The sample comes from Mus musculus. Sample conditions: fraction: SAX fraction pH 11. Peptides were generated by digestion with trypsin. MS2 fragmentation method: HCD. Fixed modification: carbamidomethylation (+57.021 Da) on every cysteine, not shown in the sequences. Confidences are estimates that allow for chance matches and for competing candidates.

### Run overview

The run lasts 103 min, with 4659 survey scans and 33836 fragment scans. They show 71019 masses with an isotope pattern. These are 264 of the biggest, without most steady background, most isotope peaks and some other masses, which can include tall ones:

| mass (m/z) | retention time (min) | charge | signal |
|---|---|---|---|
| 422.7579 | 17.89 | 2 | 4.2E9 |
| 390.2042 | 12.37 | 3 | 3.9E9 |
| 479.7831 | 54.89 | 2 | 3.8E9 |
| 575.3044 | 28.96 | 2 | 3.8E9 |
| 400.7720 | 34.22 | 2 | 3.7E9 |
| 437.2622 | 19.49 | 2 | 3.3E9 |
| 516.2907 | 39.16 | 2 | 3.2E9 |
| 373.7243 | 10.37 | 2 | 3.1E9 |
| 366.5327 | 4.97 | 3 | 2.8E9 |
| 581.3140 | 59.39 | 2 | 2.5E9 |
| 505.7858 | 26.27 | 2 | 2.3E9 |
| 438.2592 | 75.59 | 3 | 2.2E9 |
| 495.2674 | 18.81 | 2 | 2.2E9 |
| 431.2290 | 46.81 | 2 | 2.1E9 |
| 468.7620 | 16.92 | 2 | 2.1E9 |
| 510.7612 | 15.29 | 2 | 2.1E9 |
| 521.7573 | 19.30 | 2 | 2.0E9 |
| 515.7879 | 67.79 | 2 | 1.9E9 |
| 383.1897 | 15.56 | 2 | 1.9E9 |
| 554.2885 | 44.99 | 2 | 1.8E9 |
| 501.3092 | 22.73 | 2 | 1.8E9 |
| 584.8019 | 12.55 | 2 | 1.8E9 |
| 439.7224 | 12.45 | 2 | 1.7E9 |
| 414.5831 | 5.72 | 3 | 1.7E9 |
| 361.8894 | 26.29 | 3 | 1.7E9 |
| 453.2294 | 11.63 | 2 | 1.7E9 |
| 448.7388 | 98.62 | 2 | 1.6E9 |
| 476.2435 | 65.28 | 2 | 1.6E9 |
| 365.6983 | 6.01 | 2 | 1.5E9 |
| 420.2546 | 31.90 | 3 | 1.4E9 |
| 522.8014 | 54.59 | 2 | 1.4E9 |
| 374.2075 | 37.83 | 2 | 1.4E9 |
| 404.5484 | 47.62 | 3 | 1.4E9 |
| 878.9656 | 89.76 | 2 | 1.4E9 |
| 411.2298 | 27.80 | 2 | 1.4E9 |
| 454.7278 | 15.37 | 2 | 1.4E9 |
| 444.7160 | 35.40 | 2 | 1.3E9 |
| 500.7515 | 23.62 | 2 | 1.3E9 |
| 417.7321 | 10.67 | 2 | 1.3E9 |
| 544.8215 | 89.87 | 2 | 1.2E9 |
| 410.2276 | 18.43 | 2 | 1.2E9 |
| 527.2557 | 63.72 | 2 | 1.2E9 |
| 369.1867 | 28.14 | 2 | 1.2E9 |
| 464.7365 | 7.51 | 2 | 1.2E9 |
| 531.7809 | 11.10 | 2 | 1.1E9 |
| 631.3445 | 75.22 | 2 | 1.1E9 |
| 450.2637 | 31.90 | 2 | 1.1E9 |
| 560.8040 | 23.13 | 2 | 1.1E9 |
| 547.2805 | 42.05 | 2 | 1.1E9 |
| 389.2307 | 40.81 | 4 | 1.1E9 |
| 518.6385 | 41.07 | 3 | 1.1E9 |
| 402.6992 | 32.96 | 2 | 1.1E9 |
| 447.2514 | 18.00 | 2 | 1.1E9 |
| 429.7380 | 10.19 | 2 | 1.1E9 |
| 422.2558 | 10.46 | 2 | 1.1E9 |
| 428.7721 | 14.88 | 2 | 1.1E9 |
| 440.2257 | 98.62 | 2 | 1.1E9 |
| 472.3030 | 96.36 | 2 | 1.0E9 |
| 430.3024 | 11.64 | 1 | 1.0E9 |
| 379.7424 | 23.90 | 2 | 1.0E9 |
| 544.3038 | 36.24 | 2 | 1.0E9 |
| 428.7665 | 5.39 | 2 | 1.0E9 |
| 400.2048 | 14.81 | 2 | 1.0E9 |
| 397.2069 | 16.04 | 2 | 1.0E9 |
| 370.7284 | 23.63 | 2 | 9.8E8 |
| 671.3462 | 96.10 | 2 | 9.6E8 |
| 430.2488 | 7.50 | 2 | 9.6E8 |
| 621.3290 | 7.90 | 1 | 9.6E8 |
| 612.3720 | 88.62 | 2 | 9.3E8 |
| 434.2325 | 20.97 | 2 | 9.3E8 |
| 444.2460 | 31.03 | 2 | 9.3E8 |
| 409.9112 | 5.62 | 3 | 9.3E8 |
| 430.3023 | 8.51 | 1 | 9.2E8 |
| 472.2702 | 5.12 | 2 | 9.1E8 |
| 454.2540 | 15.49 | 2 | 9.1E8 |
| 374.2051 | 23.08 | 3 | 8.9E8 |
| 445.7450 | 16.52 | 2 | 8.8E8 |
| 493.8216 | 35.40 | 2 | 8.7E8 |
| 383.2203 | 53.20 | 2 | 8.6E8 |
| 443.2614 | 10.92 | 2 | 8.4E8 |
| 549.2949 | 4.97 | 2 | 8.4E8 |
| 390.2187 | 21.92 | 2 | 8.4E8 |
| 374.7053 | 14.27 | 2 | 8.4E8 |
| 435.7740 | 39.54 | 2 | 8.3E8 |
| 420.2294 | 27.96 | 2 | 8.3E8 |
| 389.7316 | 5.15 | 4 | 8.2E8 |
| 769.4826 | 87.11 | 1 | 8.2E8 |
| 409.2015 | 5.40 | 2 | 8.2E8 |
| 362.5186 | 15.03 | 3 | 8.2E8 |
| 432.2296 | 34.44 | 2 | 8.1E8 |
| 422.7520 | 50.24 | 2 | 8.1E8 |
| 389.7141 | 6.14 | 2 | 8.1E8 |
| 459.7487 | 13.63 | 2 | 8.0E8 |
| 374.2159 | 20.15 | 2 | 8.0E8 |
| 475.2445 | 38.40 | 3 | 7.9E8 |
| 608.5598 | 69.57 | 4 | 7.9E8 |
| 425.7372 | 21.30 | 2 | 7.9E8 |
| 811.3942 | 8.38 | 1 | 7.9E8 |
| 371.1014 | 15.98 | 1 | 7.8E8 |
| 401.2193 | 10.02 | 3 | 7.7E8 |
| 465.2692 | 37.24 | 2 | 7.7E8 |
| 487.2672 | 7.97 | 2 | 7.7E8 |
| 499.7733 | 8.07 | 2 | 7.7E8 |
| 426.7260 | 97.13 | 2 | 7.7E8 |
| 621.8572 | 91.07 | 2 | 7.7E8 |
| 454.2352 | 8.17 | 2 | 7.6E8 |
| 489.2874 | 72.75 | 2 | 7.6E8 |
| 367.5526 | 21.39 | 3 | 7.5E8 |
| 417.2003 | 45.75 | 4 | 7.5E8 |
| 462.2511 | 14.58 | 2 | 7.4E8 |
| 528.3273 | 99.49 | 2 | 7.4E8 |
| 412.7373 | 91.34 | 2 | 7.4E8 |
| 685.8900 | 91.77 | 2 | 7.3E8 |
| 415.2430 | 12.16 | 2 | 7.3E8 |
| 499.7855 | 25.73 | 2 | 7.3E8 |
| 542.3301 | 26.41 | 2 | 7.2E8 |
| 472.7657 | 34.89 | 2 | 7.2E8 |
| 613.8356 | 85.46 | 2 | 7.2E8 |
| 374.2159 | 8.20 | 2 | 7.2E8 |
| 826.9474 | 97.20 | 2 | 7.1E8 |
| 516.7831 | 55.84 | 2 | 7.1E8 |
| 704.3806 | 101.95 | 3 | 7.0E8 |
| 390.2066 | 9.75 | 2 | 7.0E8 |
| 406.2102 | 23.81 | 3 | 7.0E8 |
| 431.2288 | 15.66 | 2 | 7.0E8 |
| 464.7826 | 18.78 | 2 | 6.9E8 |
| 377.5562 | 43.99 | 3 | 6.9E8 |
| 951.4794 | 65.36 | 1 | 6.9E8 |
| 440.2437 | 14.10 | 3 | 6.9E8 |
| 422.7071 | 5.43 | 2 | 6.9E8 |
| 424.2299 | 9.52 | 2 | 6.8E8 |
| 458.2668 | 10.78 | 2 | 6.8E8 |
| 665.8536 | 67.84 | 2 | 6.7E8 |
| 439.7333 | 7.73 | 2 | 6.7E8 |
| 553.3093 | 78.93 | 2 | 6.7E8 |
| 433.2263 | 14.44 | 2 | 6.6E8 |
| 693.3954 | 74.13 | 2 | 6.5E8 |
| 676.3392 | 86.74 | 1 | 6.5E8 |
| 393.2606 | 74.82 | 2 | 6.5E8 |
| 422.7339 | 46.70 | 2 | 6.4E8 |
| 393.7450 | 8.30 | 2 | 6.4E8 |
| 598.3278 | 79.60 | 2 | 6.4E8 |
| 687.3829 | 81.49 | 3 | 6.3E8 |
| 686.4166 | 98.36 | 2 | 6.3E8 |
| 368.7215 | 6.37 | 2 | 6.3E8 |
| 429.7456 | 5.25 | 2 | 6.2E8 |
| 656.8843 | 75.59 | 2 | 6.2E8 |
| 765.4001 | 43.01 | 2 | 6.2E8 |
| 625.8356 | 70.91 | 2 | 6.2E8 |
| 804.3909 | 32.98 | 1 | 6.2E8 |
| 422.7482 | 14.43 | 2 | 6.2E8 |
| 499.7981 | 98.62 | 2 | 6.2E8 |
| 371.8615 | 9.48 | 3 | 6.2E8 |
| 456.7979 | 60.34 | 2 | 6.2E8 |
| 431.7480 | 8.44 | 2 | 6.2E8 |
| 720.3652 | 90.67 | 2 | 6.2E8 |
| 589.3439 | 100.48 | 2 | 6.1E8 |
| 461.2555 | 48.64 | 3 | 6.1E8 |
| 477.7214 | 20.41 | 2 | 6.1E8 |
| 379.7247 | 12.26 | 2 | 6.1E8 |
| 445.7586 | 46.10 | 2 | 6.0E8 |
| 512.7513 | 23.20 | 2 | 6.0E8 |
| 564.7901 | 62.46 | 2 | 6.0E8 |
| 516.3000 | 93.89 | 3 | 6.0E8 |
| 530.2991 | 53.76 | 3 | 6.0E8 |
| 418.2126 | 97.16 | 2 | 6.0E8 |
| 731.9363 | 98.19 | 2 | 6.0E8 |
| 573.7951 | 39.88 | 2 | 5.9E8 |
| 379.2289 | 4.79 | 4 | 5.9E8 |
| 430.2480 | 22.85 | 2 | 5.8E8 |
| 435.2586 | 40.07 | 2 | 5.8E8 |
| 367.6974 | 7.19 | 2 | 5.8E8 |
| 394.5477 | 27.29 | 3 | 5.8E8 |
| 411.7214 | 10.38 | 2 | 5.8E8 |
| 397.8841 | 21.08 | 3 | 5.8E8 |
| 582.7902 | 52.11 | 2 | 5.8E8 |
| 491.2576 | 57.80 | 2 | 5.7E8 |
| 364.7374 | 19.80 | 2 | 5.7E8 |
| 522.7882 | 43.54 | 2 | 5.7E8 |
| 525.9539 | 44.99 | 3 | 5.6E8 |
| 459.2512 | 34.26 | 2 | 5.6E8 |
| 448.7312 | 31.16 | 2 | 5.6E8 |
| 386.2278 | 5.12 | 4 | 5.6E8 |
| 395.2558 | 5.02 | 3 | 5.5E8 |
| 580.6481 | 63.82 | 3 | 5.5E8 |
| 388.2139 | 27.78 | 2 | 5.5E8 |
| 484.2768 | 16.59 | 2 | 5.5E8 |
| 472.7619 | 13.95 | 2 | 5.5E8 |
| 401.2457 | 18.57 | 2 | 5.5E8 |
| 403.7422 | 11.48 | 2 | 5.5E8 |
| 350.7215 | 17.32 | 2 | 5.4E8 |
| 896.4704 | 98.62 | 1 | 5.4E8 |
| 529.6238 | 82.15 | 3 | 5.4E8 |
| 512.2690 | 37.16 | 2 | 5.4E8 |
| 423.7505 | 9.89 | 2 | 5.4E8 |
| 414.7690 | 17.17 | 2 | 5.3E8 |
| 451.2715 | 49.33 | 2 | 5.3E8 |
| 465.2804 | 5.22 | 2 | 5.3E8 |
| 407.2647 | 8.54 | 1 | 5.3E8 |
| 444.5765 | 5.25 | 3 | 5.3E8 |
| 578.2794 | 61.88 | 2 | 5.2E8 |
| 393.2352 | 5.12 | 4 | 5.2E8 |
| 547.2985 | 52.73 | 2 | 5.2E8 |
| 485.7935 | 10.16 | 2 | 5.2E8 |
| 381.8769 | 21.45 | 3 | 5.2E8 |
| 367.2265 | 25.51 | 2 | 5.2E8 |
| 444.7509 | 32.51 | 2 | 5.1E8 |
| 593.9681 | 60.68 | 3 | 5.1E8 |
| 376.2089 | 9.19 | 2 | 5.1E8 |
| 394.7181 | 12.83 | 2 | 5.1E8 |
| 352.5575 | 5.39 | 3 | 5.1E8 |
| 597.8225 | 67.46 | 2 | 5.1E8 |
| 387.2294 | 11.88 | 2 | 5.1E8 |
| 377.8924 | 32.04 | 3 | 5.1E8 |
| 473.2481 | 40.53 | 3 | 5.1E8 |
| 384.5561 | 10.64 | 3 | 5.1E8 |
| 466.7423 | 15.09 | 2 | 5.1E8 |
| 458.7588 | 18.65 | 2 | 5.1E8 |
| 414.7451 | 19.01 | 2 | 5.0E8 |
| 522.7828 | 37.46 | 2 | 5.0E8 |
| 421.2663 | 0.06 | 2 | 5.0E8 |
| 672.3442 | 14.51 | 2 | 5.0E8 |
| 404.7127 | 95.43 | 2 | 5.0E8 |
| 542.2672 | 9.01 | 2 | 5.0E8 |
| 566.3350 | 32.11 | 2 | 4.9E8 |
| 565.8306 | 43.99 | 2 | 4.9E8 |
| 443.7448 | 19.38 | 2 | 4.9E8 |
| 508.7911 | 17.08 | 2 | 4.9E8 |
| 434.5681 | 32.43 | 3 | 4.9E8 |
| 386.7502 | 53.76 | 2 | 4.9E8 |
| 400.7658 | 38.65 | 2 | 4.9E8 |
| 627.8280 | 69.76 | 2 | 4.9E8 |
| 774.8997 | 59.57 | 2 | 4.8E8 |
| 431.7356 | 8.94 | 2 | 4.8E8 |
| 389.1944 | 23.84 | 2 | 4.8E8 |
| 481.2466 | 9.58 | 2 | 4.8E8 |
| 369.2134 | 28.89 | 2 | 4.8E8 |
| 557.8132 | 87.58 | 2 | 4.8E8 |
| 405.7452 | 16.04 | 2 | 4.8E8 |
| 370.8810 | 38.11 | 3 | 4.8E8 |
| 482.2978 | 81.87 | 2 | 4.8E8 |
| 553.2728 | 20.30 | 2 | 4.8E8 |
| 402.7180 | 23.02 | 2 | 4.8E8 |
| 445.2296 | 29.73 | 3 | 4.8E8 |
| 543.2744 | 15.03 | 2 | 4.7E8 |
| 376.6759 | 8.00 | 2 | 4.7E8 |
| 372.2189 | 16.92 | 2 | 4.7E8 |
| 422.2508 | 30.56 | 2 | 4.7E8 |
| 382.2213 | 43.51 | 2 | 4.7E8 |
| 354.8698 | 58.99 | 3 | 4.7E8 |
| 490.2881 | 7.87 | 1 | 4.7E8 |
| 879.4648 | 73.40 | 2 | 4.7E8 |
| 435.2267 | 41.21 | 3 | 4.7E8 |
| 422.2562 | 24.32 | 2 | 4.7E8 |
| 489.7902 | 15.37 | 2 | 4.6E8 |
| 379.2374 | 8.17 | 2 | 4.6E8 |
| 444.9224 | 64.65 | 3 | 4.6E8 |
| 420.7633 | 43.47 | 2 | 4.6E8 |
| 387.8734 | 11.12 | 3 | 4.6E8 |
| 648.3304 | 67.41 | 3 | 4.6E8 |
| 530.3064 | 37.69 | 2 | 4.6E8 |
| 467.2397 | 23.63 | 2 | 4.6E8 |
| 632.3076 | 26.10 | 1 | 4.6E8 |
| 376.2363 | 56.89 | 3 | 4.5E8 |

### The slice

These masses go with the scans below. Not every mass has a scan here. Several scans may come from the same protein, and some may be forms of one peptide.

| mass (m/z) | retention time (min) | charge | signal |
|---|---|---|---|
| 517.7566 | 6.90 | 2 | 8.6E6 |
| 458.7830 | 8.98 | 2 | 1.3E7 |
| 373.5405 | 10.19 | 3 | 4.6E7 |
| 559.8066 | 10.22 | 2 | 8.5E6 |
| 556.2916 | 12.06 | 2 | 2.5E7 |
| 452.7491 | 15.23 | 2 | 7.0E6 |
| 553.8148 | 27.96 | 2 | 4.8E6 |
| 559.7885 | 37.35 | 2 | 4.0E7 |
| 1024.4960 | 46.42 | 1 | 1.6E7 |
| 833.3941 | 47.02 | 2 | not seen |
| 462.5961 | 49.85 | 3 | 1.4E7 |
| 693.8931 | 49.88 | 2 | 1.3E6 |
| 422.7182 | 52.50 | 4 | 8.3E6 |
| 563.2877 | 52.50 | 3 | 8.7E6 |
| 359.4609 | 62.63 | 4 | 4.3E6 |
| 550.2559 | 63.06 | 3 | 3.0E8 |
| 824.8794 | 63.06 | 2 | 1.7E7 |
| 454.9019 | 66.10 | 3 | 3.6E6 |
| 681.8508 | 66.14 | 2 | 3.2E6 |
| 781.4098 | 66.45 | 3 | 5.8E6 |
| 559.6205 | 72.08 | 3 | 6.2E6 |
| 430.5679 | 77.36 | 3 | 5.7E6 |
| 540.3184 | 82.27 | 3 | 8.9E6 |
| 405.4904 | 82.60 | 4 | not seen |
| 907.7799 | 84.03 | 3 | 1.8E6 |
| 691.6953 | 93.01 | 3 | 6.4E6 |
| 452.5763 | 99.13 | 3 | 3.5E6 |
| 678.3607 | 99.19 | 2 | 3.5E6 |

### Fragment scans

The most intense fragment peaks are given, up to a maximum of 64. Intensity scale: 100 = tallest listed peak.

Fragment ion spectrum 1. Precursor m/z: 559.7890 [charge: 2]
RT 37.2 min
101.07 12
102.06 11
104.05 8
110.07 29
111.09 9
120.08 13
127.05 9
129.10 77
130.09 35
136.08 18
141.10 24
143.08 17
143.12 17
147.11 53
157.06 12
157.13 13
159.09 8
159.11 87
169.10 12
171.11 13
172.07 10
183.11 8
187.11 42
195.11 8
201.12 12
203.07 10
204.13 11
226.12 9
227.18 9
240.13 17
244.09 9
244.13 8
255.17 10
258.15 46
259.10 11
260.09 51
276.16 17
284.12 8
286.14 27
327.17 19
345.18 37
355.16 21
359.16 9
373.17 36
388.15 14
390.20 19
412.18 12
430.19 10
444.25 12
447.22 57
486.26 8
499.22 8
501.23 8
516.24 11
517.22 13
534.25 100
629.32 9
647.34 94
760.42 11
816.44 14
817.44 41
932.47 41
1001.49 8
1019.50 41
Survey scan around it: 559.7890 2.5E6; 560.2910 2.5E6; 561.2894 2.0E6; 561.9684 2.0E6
Matches:
1. VSDGLLSGNEK [near certain, 99%]
Identified fragments:
102.06  Imm-E
129.10  y1-H2O
130.09  y1-NH3
143.12  GL-CO internal
147.11  y1
159.11  a2
169.10  b2-H2O
171.11  GL internal
172.07  GN internal
183.11  LS-H2O internal
187.11  b2
201.12  LS internal
203.07  SD internal
227.18  LL internal
244.09  NE internal
258.15  y2-H2O
259.10  SGN internal
260.09  SDG internal
276.16  y2
284.12  b3-H2O
286.14  DGL internal
359.16  b4
373.17  y3-NH3
388.15  SGNE internal
390.20  y3
430.19  y4-NH3
447.22  y4
516.24  y5-H2O
517.22  y5-NH3
534.25  y5
629.32  y6-H2O
647.34  y6
760.42  y7
817.44  y8
932.47  y9
1001.49  y10-H2O
1019.50  y10

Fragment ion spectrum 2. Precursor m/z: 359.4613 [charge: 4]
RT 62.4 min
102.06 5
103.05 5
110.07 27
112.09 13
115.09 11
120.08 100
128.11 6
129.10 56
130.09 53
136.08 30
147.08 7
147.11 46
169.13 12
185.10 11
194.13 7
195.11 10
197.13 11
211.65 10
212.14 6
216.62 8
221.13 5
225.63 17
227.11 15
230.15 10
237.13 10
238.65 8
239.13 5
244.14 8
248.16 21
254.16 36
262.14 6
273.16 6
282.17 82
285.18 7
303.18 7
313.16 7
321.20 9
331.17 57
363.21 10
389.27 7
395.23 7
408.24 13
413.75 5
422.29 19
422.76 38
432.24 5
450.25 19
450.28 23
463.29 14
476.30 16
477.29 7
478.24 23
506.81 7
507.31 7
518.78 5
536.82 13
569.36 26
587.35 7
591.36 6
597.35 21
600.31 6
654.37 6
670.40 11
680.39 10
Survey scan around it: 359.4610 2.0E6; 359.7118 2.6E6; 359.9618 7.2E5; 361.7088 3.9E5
Matches:
1. SSRFLPRPVFTK [near certain, 99%]
Identified fragments:
112.09  Imm-R-NH3
120.08  Imm-F
129.10  y1-H2O
130.09  y1-NH3
147.08  a2
147.11  y1
169.13  PV-CO internal
197.13  PV internal
230.15  y2-H2O
244.14  SR internal
248.16  y2
254.16  PR internal
303.18  a3
313.16  b3-H2O
331.17  b3
395.23  y3
413.75  y7-H2O²⁺
422.76  y7²⁺
450.25  a4
450.28  PRPV internal
478.24  b4
591.36  y5
597.35  PRPVF internal

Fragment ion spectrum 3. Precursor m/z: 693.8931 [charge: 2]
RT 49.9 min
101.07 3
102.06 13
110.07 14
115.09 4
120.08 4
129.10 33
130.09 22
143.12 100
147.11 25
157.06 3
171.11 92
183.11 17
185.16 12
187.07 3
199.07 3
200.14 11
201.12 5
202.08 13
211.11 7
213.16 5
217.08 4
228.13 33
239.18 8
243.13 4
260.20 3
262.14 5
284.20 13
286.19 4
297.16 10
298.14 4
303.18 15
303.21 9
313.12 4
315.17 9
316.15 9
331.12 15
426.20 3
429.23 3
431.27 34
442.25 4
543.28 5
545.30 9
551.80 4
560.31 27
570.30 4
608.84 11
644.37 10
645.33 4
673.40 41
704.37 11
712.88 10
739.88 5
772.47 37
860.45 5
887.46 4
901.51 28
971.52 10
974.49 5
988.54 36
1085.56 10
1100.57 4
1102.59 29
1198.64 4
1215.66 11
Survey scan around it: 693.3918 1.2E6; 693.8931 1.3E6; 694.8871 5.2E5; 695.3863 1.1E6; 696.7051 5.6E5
Matches:
1. AVLNSEVLEQRK as its M+1 isotope [near certain, 99%]
Identified fragments:
101.07  Imm-Q
102.06  Imm-E
129.10  y1-H2O
130.09  y1-NH3
143.12  a2
147.11  y1
171.11  b2
185.16  VL-CO internal
199.07  SE-H2O internal
200.14  LN-CO internal
202.08  NS internal
213.16  VL internal
217.08  SE internal
228.13  LN internal
243.13  LE internal
284.20  b3
286.19  y2-NH3
297.16  LNS-H2O internal
298.14  SEV-H2O internal
303.21  y2
313.12  NSE-H2O internal
315.17  LNS internal
316.15  SEV internal
331.12  NSE internal
431.27  y3
442.25  y7-H2O²⁺
551.80  y9²⁺
560.31  y4
673.40  y5
772.47  y6
901.51  y7
971.52  y8-NH3
988.54  y8
1085.56  y9-NH3
1102.59  y9
1198.64  y10-NH3
1215.66  y10

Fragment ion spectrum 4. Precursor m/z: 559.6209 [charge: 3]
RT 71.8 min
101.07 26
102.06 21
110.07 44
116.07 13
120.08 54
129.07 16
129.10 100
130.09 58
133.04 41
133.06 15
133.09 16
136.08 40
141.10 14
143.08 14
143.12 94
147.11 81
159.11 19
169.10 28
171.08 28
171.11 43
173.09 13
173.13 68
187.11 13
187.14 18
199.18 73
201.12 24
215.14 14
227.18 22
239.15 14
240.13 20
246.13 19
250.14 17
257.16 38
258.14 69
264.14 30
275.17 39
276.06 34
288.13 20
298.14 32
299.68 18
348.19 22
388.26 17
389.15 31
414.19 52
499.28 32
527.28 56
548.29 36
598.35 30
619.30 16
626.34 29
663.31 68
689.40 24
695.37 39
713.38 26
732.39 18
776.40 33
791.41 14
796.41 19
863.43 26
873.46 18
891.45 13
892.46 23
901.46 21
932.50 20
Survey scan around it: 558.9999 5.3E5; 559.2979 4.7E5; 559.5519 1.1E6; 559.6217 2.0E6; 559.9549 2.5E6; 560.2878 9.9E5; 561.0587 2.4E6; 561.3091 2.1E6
Matches:
1. CPRIVSTSLDCLQK [near certain, 99%]
Identified fragments:
101.07  Imm-Q
129.10  y1-H2O
130.09  y1-NH3
133.04  a1
147.11  y1
257.16  y2-H2O
258.14  y2-NH3
264.14  b4²⁺
275.17  y2
348.19  b6-H2O²⁺
388.26  y3
389.15  LDC internal
414.19  b3
499.28  a4
527.28  b4
548.29  y4
598.35  a5
626.34  b5
663.31  y5
695.37  b6-H2O
713.38  b6
776.40  y6
796.41  b7-H2O
863.43  y7
873.46  a8
901.46  b8

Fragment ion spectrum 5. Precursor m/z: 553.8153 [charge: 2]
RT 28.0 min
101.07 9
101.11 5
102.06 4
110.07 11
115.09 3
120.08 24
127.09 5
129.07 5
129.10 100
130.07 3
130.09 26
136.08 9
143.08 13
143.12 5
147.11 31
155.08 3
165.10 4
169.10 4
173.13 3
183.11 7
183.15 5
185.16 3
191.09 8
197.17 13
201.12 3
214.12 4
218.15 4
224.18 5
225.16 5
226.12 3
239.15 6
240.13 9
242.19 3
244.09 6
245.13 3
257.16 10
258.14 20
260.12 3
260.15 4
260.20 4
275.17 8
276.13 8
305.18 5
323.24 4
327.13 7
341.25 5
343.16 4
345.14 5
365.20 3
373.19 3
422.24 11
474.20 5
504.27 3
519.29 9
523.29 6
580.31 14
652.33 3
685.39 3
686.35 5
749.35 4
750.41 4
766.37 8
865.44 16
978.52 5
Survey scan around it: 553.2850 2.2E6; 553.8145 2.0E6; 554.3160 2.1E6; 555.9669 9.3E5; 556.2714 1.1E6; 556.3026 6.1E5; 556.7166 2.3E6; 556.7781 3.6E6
Matches:
1. KLVNETFQK [near certain, 99%]
Identified fragments:
101.07  Imm-Q
101.11  a1
102.06  Imm-E
120.08  Imm-F
129.10  y1-H2O
130.09  y1-NH3
147.11  y1
224.18  b2-H2O
225.16  b2-NH3
242.19  b2
257.16  y2-H2O
258.14  y2-NH3
275.17  y2
323.24  b3-H2O
327.13  NET-H2O internal
341.25  b3
343.16  VNE internal
345.14  NET internal
422.24  y3
523.29  y4
652.33  y5
685.39  b6
749.35  y6-NH3
766.37  y6
865.44  y7
978.52  y8

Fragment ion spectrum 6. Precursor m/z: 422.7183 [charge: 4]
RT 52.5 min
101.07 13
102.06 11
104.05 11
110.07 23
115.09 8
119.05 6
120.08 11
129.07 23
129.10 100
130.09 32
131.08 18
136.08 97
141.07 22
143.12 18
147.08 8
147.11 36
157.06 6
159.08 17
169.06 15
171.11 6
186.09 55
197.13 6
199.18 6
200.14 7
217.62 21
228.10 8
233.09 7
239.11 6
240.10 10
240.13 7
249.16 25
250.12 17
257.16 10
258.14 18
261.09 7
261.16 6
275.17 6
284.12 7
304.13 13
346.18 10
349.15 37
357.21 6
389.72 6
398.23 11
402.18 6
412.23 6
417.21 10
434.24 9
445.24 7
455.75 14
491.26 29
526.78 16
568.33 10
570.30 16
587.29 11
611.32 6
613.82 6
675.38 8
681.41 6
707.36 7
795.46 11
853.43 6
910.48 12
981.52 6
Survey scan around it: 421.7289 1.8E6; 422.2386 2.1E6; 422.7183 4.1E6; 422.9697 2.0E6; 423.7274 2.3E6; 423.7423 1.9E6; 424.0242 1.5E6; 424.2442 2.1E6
Matches:
1. ANYISSAADNIRHQK [near certain, 99%]
Identified fragments:
101.07  Imm-Q
110.07  Imm-H
129.10  y1-H2O
130.09  y1-NH3
131.08  SA-CO internal
136.08  Imm-Y
141.07  SA-H2O internal
147.11  y1
159.08  SA internal
169.06  b2-NH3
186.09  b2
257.16  y2-H2O
258.14  y2-NH3
275.17  y2
349.15  b3
389.72  y6-NH3²⁺
398.23  y6²⁺
412.23  y3
455.75  y7²⁺
491.26  y8²⁺
526.78  y9²⁺
568.33  y4
570.30  y10²⁺
613.82  y11²⁺
681.41  y5
795.46  y6
910.48  y7
981.52  y8

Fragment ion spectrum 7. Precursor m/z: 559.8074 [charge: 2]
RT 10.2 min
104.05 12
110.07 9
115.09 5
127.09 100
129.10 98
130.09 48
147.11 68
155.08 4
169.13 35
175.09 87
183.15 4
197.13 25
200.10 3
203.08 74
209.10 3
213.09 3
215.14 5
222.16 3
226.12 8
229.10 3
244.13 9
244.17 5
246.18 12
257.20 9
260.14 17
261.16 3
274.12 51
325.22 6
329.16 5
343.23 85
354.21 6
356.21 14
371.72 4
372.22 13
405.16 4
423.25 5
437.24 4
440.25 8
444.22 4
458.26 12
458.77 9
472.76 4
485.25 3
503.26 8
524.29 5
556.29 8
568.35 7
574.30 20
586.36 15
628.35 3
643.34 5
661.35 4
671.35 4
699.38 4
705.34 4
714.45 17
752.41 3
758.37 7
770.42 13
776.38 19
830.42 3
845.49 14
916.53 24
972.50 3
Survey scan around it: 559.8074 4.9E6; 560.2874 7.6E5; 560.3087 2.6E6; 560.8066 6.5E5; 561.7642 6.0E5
Matches:
1. AMAMKKDPVK [near certain, 99%]
Identified fragments:
104.05  Imm-M
129.10  y1-H2O
130.09  y1-NH3
147.11  y1
169.13  PV-CO internal
175.09  a2
197.13  PV internal
203.08  b2
213.09  DP internal
244.13  KD internal
246.18  y2
257.20  KK internal
260.14  MK internal
274.12  b3
325.22  y3-H2O
343.23  y3
372.22  KKD internal
405.16  b4
423.25  y7²⁺
440.25  y4-H2O
458.26  y4
458.77  y8²⁺
503.26  MKKD internal
524.29  y9²⁺
568.35  y5-H2O
586.36  y5
643.34  b6-H2O
661.35  b6
714.45  y6
758.37  b7-H2O
776.38  b7
845.49  y7
916.53  y8
972.50  b9

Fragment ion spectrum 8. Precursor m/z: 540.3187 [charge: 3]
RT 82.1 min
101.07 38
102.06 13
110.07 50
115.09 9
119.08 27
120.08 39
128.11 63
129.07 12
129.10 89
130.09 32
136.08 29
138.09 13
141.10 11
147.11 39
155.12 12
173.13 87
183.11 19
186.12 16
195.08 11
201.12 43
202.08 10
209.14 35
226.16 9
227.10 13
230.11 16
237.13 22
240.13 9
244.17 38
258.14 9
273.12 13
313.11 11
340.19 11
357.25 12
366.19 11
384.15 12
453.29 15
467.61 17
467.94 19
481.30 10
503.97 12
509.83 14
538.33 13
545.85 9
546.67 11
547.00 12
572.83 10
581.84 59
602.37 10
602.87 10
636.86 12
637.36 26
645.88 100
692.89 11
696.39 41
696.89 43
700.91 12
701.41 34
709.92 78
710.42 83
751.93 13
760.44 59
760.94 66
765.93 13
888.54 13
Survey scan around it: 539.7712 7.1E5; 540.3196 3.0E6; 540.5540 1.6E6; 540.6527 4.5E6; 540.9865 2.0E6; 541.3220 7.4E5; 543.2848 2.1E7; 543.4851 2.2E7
Matches:
1. VTQSNAILRYLGRK [near certain, 99%]
Identified fragments:
101.07  Imm-Q
129.10  y1-H2O
130.09  y1-NH3
136.08  Imm-Y
147.11  y1
173.13  a2
183.11  b2-H2O
201.12  b2
273.12  SNA internal
453.29  y7²⁺
509.83  y8²⁺
602.37  y10²⁺
602.87  y10²⁺ isotope
700.91  y12-H2O²⁺
701.41  y12-NH3²⁺
709.92  y12²⁺
710.42  y12²⁺ isotope
751.93  y13-NH3²⁺
760.44  y13²⁺
760.94  y13²⁺ isotope
888.54  y7-NH3

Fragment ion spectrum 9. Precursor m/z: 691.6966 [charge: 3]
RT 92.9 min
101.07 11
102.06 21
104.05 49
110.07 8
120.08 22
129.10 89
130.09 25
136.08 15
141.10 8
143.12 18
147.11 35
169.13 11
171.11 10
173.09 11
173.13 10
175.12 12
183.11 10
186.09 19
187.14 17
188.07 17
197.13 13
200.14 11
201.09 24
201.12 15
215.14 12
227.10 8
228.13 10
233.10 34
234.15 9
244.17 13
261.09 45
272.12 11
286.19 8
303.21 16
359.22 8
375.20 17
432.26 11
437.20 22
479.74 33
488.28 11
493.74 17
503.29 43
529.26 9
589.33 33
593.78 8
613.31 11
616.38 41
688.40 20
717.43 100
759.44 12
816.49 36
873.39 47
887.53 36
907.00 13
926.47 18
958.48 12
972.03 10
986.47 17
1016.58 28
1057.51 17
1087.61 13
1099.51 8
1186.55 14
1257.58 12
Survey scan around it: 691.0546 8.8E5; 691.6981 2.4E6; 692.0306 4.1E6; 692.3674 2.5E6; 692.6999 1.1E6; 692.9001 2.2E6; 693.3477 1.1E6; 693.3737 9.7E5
Matches:
1. MEVDRQNLAEAVTLAERK [near certain, 99%]
Identified fragments:
101.07  Imm-Q
102.06  Imm-E
104.05  Imm-M
129.10  y1-H2O
130.09  y1-NH3
143.12  AV-CO internal
147.11  y1
171.11  AV internal
173.09  AE-CO internal
173.13  VT-CO internal
183.11  VT-H2O internal
187.14  TL-CO internal
197.13  TL-H2O internal
200.14  NL-CO internal
201.09  AE internal
201.12  VT internal
215.14  TL internal
228.13  NL internal
233.10  a2
261.09  b2
272.12  AEA internal
286.19  y2-NH3
303.21  y2
359.22  y6²⁺
432.26  y3
437.20  b7²⁺
493.74  b8²⁺
503.29  y4
529.26  b9²⁺
593.78  b10²⁺
616.38  y5
717.43  y6
816.49  y7
873.39  b7
887.53  y8
907.00  y16²⁺
958.48  a8
986.47  b8
1016.58  y9
1057.51  b9
1087.61  y10
1186.55  b10
1257.58  b11

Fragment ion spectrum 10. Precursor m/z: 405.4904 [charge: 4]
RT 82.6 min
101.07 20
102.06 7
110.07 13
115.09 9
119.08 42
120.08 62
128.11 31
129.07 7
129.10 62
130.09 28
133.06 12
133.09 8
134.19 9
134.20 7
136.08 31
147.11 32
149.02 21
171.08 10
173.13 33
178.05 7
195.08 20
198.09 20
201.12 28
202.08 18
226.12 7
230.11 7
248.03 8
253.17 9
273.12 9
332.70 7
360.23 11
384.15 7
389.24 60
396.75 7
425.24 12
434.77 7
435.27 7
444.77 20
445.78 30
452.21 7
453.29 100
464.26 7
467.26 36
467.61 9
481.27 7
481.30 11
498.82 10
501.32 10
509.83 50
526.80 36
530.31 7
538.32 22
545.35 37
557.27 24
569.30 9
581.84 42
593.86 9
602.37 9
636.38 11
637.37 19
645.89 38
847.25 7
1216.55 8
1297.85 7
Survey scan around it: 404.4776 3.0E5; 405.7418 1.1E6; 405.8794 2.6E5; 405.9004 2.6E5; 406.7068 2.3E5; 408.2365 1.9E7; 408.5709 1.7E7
Same neutral mass as scan 8, at another charge and at about the same time. Recurring here: scan 8's b2, y1, y7²⁺, y8²⁺ and y10²⁺.
Matches:
1. VTQSNAILRYLGRK [near certain, 99%]
Identified fragments:
101.07  Imm-Q
129.10  y1-H2O
130.09  y1-NH3
136.08  Imm-Y
147.11  y1
173.13  a2
201.12  b2
273.12  SNA internal
360.23  y3
396.75  y6²⁺
444.77  y7-NH3²⁺
453.29  y7²⁺
501.32  y8-NH3²⁺
509.83  y8²⁺
545.35  y9²⁺
593.86  y10-NH3²⁺
602.37  y10²⁺
636.38  y5
637.37  y11-NH3²⁺
645.89  y11²⁺

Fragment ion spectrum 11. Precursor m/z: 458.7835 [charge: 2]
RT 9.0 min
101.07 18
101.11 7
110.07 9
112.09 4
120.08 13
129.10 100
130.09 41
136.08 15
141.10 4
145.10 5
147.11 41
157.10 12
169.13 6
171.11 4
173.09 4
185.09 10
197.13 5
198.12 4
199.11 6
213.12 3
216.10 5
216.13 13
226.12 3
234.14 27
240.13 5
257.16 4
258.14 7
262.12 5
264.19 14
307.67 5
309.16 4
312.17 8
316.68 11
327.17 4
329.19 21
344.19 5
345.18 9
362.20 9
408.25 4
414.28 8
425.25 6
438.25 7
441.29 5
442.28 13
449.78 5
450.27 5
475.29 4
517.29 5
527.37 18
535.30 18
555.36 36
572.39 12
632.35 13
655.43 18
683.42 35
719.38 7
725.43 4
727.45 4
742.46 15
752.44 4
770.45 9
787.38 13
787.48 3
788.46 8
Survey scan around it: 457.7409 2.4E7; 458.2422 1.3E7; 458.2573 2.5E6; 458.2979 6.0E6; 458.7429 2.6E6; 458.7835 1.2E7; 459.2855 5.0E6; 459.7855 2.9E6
Matches:
1. ATRILQSK [near certain, 99%]
Identified fragments:
101.07  Imm-Q
101.11  Imm-K
112.09  Imm-R-NH3
129.10  y1-H2O
130.09  y1-NH3
145.10  a2
147.11  y1
173.09  b2
216.10  QS internal
216.13  y2-H2O
234.14  y2
312.17  b3-NH3
329.19  b3
344.19  y3-H2O
345.18  y3-NH3
362.20  y3
414.28  a4
425.25  b4-NH3
442.28  b4
449.78  p-H2O²⁺
450.27  p-NH3²⁺
475.29  y4
527.37  a5
555.36  b5
655.43  a6
683.42  b6
727.45  y6-NH3
742.46  a7
752.44  b7-H2O
770.45  b7

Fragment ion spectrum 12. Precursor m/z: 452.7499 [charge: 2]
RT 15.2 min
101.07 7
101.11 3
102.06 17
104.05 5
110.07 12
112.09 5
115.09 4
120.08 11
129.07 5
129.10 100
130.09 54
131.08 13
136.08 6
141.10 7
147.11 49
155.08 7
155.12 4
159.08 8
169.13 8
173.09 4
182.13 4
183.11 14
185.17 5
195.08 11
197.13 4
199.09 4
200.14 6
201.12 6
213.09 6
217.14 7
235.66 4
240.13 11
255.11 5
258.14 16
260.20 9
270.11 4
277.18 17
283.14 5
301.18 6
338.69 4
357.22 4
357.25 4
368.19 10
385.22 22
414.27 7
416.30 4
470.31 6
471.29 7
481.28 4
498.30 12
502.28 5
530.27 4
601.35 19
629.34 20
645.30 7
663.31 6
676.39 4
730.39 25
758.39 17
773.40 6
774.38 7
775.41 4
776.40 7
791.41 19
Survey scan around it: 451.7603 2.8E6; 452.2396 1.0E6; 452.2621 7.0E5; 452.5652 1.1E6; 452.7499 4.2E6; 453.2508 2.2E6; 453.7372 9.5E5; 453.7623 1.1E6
Matches:
1. IDRLMEK [near certain, 98%]
Identified fragments:
101.11  Imm-K
102.06  Imm-E
104.05  Imm-M
112.09  Imm-R-NH3
129.10  y1-H2O
130.09  y1-NH3
147.11  y1
201.12  a2
258.14  y2-H2O
338.69  y5²⁺
357.22  a3
368.19  b3-NH3
385.22  b3
470.31  a4
481.28  b4-NH3
498.30  b4
530.27  RLME internal
601.35  a5
629.34  b5
730.39  a6
758.39  b6
773.40  y6-H2O
774.38  y6-NH3
791.41  y6

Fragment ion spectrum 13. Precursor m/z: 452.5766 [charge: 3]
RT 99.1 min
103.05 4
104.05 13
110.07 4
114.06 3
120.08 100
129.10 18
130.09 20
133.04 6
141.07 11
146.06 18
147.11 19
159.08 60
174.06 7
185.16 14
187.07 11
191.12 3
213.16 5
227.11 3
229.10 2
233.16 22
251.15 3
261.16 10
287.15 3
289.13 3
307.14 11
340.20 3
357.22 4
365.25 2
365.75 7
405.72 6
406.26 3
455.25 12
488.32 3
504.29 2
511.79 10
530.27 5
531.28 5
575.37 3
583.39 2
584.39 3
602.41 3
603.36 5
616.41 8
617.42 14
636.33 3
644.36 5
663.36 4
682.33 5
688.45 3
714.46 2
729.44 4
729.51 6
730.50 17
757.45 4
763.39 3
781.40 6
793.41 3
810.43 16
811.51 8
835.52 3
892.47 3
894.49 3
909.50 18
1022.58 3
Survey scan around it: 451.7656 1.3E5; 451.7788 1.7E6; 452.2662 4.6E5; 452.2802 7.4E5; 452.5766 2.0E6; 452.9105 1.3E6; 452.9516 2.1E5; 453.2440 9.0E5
Matches:
1. DAFLVFRSLCK [near certain, 99%]
Identified fragments:
120.08  Imm-F
129.10  y1-H2O
130.09  y1-NH3
133.04  Imm-C(cam)
147.11  y1
159.08  a2
185.16  LV-CO internal
187.07  b2
213.16  LV internal
233.16  FL-CO internal
261.16  FL internal
289.13  y2-H2O
307.14  y2
357.22  RSL internal
405.72  y6²⁺
455.25  y7²⁺
504.29  FRSL internal
511.79  y8²⁺
663.36  y5
793.41  y6-NH3
810.43  y6
892.47  y7-NH3
909.50  y7
1022.58  y8

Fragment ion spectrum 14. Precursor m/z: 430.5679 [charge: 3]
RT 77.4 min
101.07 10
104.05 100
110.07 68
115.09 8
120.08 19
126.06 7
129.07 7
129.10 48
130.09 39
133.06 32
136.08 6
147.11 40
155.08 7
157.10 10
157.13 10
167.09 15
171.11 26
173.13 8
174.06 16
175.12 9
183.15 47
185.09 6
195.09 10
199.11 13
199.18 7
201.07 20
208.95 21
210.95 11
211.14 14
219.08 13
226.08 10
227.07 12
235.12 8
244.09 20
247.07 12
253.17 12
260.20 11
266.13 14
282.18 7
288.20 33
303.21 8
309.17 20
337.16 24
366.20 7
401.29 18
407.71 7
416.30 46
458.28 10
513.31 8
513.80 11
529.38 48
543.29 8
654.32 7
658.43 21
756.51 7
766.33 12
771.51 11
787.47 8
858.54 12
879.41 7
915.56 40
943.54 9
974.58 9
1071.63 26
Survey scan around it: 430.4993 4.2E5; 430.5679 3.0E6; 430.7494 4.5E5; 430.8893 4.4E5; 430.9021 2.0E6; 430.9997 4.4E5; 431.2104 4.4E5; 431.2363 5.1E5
Matches:
1. MDQGSIERILK [near certain, 99%]
Identified fragments:
101.07  Imm-Q
104.05  Imm-M
129.10  y1-H2O
130.09  y1-NH3
147.11  y1
219.08  a2
247.07  b2
260.20  y2
458.28  y8²⁺
513.31  y9-H2O²⁺
513.80  y9-NH3²⁺
529.38  y4
658.43  y5
771.51  y6
858.54  y7
915.56  y8
Further peaks fit a co-eluting peptide: TPIAAGHPSMNLLLRK, 4+, precursor 430.50. Ions: b2 199.11, y2 303.21, y3 416.30, y6 756.51, y8 974.58, y9 1071.63

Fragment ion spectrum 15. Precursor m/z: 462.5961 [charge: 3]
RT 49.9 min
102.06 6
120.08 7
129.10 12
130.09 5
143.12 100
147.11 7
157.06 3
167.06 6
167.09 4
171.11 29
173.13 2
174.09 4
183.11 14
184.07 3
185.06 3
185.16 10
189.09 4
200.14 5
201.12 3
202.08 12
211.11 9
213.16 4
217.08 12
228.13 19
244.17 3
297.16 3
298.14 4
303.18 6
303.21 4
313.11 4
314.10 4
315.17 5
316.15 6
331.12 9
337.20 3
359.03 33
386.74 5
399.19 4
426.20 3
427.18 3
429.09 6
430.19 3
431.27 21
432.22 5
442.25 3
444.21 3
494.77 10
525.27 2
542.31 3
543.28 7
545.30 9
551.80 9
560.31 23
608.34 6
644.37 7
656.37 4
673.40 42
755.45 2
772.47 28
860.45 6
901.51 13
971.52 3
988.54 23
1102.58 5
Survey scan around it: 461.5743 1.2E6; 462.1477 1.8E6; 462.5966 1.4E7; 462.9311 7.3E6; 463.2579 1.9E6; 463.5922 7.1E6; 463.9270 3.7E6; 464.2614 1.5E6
Matches:
1. AVLNSEVLEQRK [near certain, 99%]
Identified fragments:
102.06  Imm-E
129.10  y1-H2O
130.09  y1-NH3
143.12  a2
147.11  y1
171.11  b2
174.09  NS-CO internal
184.07  NS-H2O internal
185.16  VL-CO internal
189.09  SE-CO internal
200.14  LN-CO internal
202.08  NS internal
213.16  VL internal
217.08  SE internal
228.13  LN internal
297.16  LNS-H2O internal
298.14  SEV-H2O internal
303.21  y2
313.11  NSE-H2O internal
315.17  LNS internal
316.15  SEV internal
331.12  NSE internal
337.20  y5²⁺
386.74  y6²⁺
430.19  NSEV internal
431.27  y3
442.25  y7-H2O²⁺
444.21  LNSE internal
494.77  y8²⁺
542.31  y4-H2O
543.28  y4-NH3
551.80  y9²⁺
560.31  y4
608.34  y10²⁺
656.37  y5-NH3
673.40  y5
755.45  y6-NH3
772.47  y6
901.51  y7
971.52  y8-NH3
988.54  y8
1102.58  y9

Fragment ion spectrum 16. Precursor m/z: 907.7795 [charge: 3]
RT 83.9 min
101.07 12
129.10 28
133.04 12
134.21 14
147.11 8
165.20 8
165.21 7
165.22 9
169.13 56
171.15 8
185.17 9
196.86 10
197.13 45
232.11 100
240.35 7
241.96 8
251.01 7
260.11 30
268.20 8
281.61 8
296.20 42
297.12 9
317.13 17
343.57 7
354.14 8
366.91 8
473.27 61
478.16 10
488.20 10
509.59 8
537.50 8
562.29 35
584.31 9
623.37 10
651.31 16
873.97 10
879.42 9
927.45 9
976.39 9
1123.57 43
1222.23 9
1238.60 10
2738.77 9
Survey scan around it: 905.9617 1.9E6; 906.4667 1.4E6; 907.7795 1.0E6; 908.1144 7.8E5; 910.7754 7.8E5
Matches:
1. CVGSENQAEPVVVLDPVSTHEPQTK as its M+1 isotope [very likely, 90%]
Identified fragments:
101.07  Imm-Q
129.10  y1-H2O
133.04  a1
147.11  y1
169.13  PV-CO internal
197.13  PV internal
232.11  a2
260.11  b2
296.20  PVV internal
317.13  b3
473.27  y4
562.29  y10²⁺
584.31  y5-H2O
623.37  PVVVLD internal
651.31  PVSTHE internal
927.45  y8
1123.57  y10
1238.60  y11

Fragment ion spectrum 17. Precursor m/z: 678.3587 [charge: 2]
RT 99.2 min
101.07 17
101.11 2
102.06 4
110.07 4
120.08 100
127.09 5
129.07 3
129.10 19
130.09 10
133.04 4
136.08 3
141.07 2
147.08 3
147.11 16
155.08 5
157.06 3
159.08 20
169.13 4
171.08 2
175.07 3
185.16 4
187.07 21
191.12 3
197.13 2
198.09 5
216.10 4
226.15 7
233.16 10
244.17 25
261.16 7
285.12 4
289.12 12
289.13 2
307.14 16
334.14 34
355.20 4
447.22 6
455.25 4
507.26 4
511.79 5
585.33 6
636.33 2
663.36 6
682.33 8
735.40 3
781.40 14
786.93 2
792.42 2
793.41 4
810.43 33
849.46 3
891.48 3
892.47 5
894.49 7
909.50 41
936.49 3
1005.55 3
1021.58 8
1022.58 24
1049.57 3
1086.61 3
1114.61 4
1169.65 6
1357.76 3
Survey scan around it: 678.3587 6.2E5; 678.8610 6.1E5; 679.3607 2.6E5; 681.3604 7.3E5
Same neutral mass as scan 13, at another charge and at about the same time. Shared peaks include that scan's y1, y2, y5, y6, y7, y7²⁺, y8 and y8²⁺.
Matches:
1. DAFLVFRSLCK [near certain, 99%]
Identified fragments:
101.11  Imm-K
120.08  Imm-F
129.10  y1-H2O
130.09  y1-NH3
133.04  Imm-C(cam)
147.11  y1
159.08  a2
187.07  b2
233.16  FL-CO internal
261.16  FL internal
289.13  y2-H2O
307.14  y2
334.14  b3
447.22  b4
455.25  y7²⁺
507.26  y4
511.79  y8²⁺
585.33  y9²⁺
663.36  y5
792.42  y6-H2O
793.41  y6-NH3
810.43  y6
849.46  b7
891.48  y7-H2O
892.47  y7-NH3
909.50  y7
936.49  b8
1005.55  y8-NH3
1021.58  a9
1022.58  y8
1049.57  b9
1169.65  y9

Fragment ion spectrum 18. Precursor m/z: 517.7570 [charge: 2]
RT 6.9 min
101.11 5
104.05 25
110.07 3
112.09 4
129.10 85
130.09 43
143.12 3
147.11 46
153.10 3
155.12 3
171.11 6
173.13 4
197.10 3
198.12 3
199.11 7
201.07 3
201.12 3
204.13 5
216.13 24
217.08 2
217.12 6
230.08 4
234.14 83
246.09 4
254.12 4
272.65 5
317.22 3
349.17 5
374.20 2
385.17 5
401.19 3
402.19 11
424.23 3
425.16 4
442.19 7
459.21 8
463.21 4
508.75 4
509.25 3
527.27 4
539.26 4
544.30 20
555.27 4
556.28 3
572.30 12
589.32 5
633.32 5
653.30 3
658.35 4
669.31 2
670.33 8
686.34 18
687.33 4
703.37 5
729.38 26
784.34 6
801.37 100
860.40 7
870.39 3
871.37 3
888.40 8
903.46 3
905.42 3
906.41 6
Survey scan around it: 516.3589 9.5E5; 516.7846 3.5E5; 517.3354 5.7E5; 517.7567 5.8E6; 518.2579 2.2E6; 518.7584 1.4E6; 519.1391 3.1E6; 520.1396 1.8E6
Matches:
1. MNRGINDSK [near certain, 99%]
Identified fragments:
101.11  Imm-K
104.05  Imm-M
112.09  Imm-R-NH3
129.10  y1-H2O
130.09  y1-NH3
143.12  GI-CO internal
147.11  y1
171.11  GI internal
216.13  y2-H2O
217.12  y2-NH3
230.08  ND internal
234.14  y2
246.09  b2
349.17  y3
374.20  a3
385.17  b3-NH3
401.19  b7²⁺
402.19  b3
442.19  b4-NH3
459.21  b4
463.21  y4
508.75  p-H2O²⁺
509.25  p-NH3²⁺
544.30  a5
555.27  b5-NH3
572.30  b5
633.32  y6
658.35  a6
669.31  b6-NH3
686.34  b6
784.34  b7-NH3
801.37  b7
860.40  a8
870.39  b8-H2O
871.37  b8-NH3
888.40  b8
903.46  y8

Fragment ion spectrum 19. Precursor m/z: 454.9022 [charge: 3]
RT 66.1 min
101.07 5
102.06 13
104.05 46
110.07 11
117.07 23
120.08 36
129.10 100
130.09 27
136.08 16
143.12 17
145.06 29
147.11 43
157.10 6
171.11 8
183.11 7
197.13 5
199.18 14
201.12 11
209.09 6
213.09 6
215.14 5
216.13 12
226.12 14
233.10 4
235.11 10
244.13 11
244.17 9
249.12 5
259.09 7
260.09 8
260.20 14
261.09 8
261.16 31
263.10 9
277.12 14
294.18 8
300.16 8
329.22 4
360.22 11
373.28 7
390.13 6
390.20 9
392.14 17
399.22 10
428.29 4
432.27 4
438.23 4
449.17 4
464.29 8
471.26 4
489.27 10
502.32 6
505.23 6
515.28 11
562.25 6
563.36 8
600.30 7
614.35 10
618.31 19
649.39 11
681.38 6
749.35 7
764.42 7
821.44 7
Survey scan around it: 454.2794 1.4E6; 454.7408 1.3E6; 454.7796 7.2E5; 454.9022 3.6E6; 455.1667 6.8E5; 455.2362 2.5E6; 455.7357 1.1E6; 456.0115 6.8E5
Matches:
1. SKLGEVMEEVNK [near certain, 99%]
Identified fragments:
102.06  Imm-E
104.05  Imm-M
129.10  y1-H2O
130.09  y1-NH3
147.11  y1
216.13  b2
244.13  y2-NH3
261.16  y2
300.16  LGE internal
329.22  b3
360.22  y3
390.13  MEE internal
399.22  LGEV internal
471.26  y4-H2O
489.27  y4
515.28  b5
600.30  y5-H2O
614.35  b6
618.31  y5
749.35  y6
Further peaks fit a co-eluting peptide: SGDFELIK, 2+, precursor 454.74. Ions: b2 145.06, b3 260.09, y2 260.20, y3 373.28, y4 502.32, y5 649.39, y6 764.42, y7 821.44

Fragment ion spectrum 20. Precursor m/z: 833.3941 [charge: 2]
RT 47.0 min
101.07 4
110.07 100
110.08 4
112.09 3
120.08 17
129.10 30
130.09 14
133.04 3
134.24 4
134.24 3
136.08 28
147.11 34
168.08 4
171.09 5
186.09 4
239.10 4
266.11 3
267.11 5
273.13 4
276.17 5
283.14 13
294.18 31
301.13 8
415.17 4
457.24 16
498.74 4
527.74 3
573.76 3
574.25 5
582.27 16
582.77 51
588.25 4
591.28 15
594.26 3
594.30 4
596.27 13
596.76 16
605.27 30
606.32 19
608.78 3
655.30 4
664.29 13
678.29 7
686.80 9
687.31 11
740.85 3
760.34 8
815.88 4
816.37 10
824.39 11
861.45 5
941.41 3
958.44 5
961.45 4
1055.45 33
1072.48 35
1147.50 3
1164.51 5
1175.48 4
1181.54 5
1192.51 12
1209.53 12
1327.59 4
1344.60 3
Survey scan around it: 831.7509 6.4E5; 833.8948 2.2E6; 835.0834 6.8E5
Matches:
1. QGPGPSRDYNHYFK [near certain, 99%]
Identified fragments:
101.07  a1
110.07  Imm-H
112.09  Imm-R-NH3
120.08  Imm-F
129.10  y1-H2O
130.09  y1-NH3
136.08  Imm-Y
147.11  y1
168.08  b2-H2O
186.09  b2
266.11  b3-NH3
273.13  HY-CO internal
276.17  y2-H2O
294.18  y2
301.13  HY internal
415.17  YNH internal
457.24  y3
527.74  b10-H2O²⁺
594.30  y4
596.27  b11-H2O²⁺
596.76  b11-NH3²⁺
605.27  b11²⁺
655.30  y10-NH3²⁺
678.29  b12-NH3²⁺
686.80  b12²⁺
687.31  b12²⁺ isotope
740.85  y12²⁺
760.34  b13²⁺
824.39  p-H2O²⁺
941.41  b9-NH3
958.44  b9
1055.45  b10-NH3
1072.48  b10
1181.54  a11
1192.51  b11-NH3
1209.53  b11

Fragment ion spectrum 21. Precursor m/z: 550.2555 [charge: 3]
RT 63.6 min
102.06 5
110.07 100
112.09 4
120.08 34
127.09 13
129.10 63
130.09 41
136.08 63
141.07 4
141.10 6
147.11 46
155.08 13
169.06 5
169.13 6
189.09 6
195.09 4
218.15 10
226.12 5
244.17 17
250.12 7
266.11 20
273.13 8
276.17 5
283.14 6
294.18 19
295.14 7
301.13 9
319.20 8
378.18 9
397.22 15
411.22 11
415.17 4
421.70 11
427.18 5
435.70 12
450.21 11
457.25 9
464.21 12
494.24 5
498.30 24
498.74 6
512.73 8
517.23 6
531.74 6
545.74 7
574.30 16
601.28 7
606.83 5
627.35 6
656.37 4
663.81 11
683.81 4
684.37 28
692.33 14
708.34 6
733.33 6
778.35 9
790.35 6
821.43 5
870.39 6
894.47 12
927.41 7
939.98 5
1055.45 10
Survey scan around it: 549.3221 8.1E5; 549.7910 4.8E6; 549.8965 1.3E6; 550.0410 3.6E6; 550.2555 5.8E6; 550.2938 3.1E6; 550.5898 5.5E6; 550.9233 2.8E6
Compared with scan 20, this peptide measures about 17.03 Da lighter. Recurring here: that scan's y1, y2 and y3. Moved by the same mass: that scan's b2 to 169.06, b10 to 1055.45.
Matches:
1. (-17.03)-QGPGPSRDYNHYFK [near certain, 99%]
Identified fragments:
110.07  Imm-H
112.09  Imm-R-NH3
120.08  Imm-F
127.09  GP-CO internal
129.10  y1-H2O
130.09  y1-NH3
136.08  Imm-Y
141.07  a2
147.11  y1
155.08  GP internal
169.06  b2
266.11  b3
273.13  HY-CO internal
276.17  y2-H2O
294.18  y2
301.13  HY internal
415.17  YNH internal
457.25  y3
494.24  y12³⁺
663.81  y10²⁺
683.81  y11-NH3²⁺
692.33  y11²⁺
708.34  y5
733.33  PSRDYN internal
778.35  b8
1055.45  b10

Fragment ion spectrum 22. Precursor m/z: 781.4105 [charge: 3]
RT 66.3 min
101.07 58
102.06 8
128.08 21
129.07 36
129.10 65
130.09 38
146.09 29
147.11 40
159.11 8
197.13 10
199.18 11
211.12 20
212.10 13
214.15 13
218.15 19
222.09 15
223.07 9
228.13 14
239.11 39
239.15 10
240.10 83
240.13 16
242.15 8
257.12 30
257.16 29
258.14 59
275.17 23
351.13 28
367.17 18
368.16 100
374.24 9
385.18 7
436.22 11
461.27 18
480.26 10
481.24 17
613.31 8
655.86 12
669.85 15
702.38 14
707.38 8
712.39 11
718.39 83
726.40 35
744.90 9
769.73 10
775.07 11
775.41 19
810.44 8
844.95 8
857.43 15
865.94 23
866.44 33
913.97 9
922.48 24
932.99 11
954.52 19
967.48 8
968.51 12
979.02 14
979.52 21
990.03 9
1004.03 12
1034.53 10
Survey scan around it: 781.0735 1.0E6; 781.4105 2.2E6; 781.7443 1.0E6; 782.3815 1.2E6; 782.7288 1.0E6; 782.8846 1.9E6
Matches: unknown

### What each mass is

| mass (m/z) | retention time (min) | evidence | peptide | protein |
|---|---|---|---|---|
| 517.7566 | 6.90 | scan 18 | MNRGINDSK | Arfgef1 (or a close relative) |
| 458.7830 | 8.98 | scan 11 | ATRILQSK | Golga5 |
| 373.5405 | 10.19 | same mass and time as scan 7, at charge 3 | AMAMKKDPVK | Hnrnpab |
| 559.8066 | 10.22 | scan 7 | AMAMKKDPVK | Hnrnpab |
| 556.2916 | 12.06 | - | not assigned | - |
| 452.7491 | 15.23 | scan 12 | IDRLMEK | Arfgef1 (or a close relative) |
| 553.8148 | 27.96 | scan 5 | KLVNETFQK | Nipbl |
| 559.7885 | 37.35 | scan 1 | VSDGLLSGNEK | Krt19 (or a close relative) |
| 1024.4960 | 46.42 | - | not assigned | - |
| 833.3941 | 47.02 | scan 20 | QGPGPSRDYNHYFK | Krt19 (or a close relative) |
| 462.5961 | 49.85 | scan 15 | AVLNSEVLEQRK | Shtn1 |
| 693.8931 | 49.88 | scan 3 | AVLNSEVLEQRK as its M+1 isotope | Shtn1 |
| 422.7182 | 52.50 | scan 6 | ANYISSAADNIRHQK | Golga5 |
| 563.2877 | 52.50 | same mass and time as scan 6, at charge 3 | ANYISSAADNIRHQK | Golga5 |
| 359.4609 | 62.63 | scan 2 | SSRFLPRPVFTK | Gstm3 |
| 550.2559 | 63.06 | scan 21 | (-17.03)-QGPGPSRDYNHYFK | Krt19 (or a close relative) |
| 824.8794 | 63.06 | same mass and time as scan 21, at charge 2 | (-17.03)-QGPGPSRDYNHYFK | Krt19 (or a close relative) |
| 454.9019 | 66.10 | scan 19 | SKLGEVMEEVNK | Shtn1 |
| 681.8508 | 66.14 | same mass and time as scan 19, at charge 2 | SKLGEVMEEVNK | Shtn1 |
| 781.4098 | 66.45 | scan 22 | not assigned | - |
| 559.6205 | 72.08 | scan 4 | CPRIVSTSLDCLQK | Arfgef1 |
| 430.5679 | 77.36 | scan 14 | MDQGSIERILK | Nipbl |
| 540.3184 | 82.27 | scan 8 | VTQSNAILRYLGRK | Gstm3 (or a close relative) |
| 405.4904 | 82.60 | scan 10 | VTQSNAILRYLGRK | Gstm3 (or a close relative) |
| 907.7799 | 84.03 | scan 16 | CVGSENQAEPVVVLDPVSTHEPQTK as its M+1 isotope | Shtn1 |
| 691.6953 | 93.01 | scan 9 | MEVDRQNLAEAVTLAERK | Golga5 |
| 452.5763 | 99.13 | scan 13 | DAFLVFRSLCK | Arfgef1 (or a close relative) |
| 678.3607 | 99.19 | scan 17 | DAFLVFRSLCK | Arfgef1 (or a close relative) |

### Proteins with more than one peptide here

- Scans 1, 20 and 21: 2 peptides of Keratin, type I cytoskeletal 19 (Krt19, P19001). These scans cover residues 74-84 and 122-135 of its 403 residues.
- Scans 2, 8 and 10: 2 peptides of Glutathione S-transferase Mu 3 (Gstm3, P19639). These scans cover residues 70-83 and 200-211 of its 218 residues. 1 of the peptides could also come from a close relative.
- Scans 3, 15, 16 and 19: 3 peptides of Shootin-1 (Shtn1, Q8K2Q9). These scans cover residues 170-181, 187-198 and 569-593 of its 631 residues.
- Scans 4, 12, 13, 17 and 18: 4 peptides of Brefeldin A-inhibited guanine nucleotide-exchange protein 1 (Arfgef1, G3X9K3). These scans cover residues 92-105, 419-429, 794-800 and 852-860 of its 1846 residues. 3 of the peptides could also come from a close relative.
- Scans 5 and 14: 2 peptides of Nipped-B-like protein (Nipbl, Q6KCD5). These scans cover residues 1623-1633 and 1898-1906 of its 2798 residues.
- Scans 6, 9 and 11: 3 peptides of Golgin subfamily A member 5 (Golga5, Q9QYE6). These scans cover residues 60-74, 380-397 and 433-440 of its 729 residues.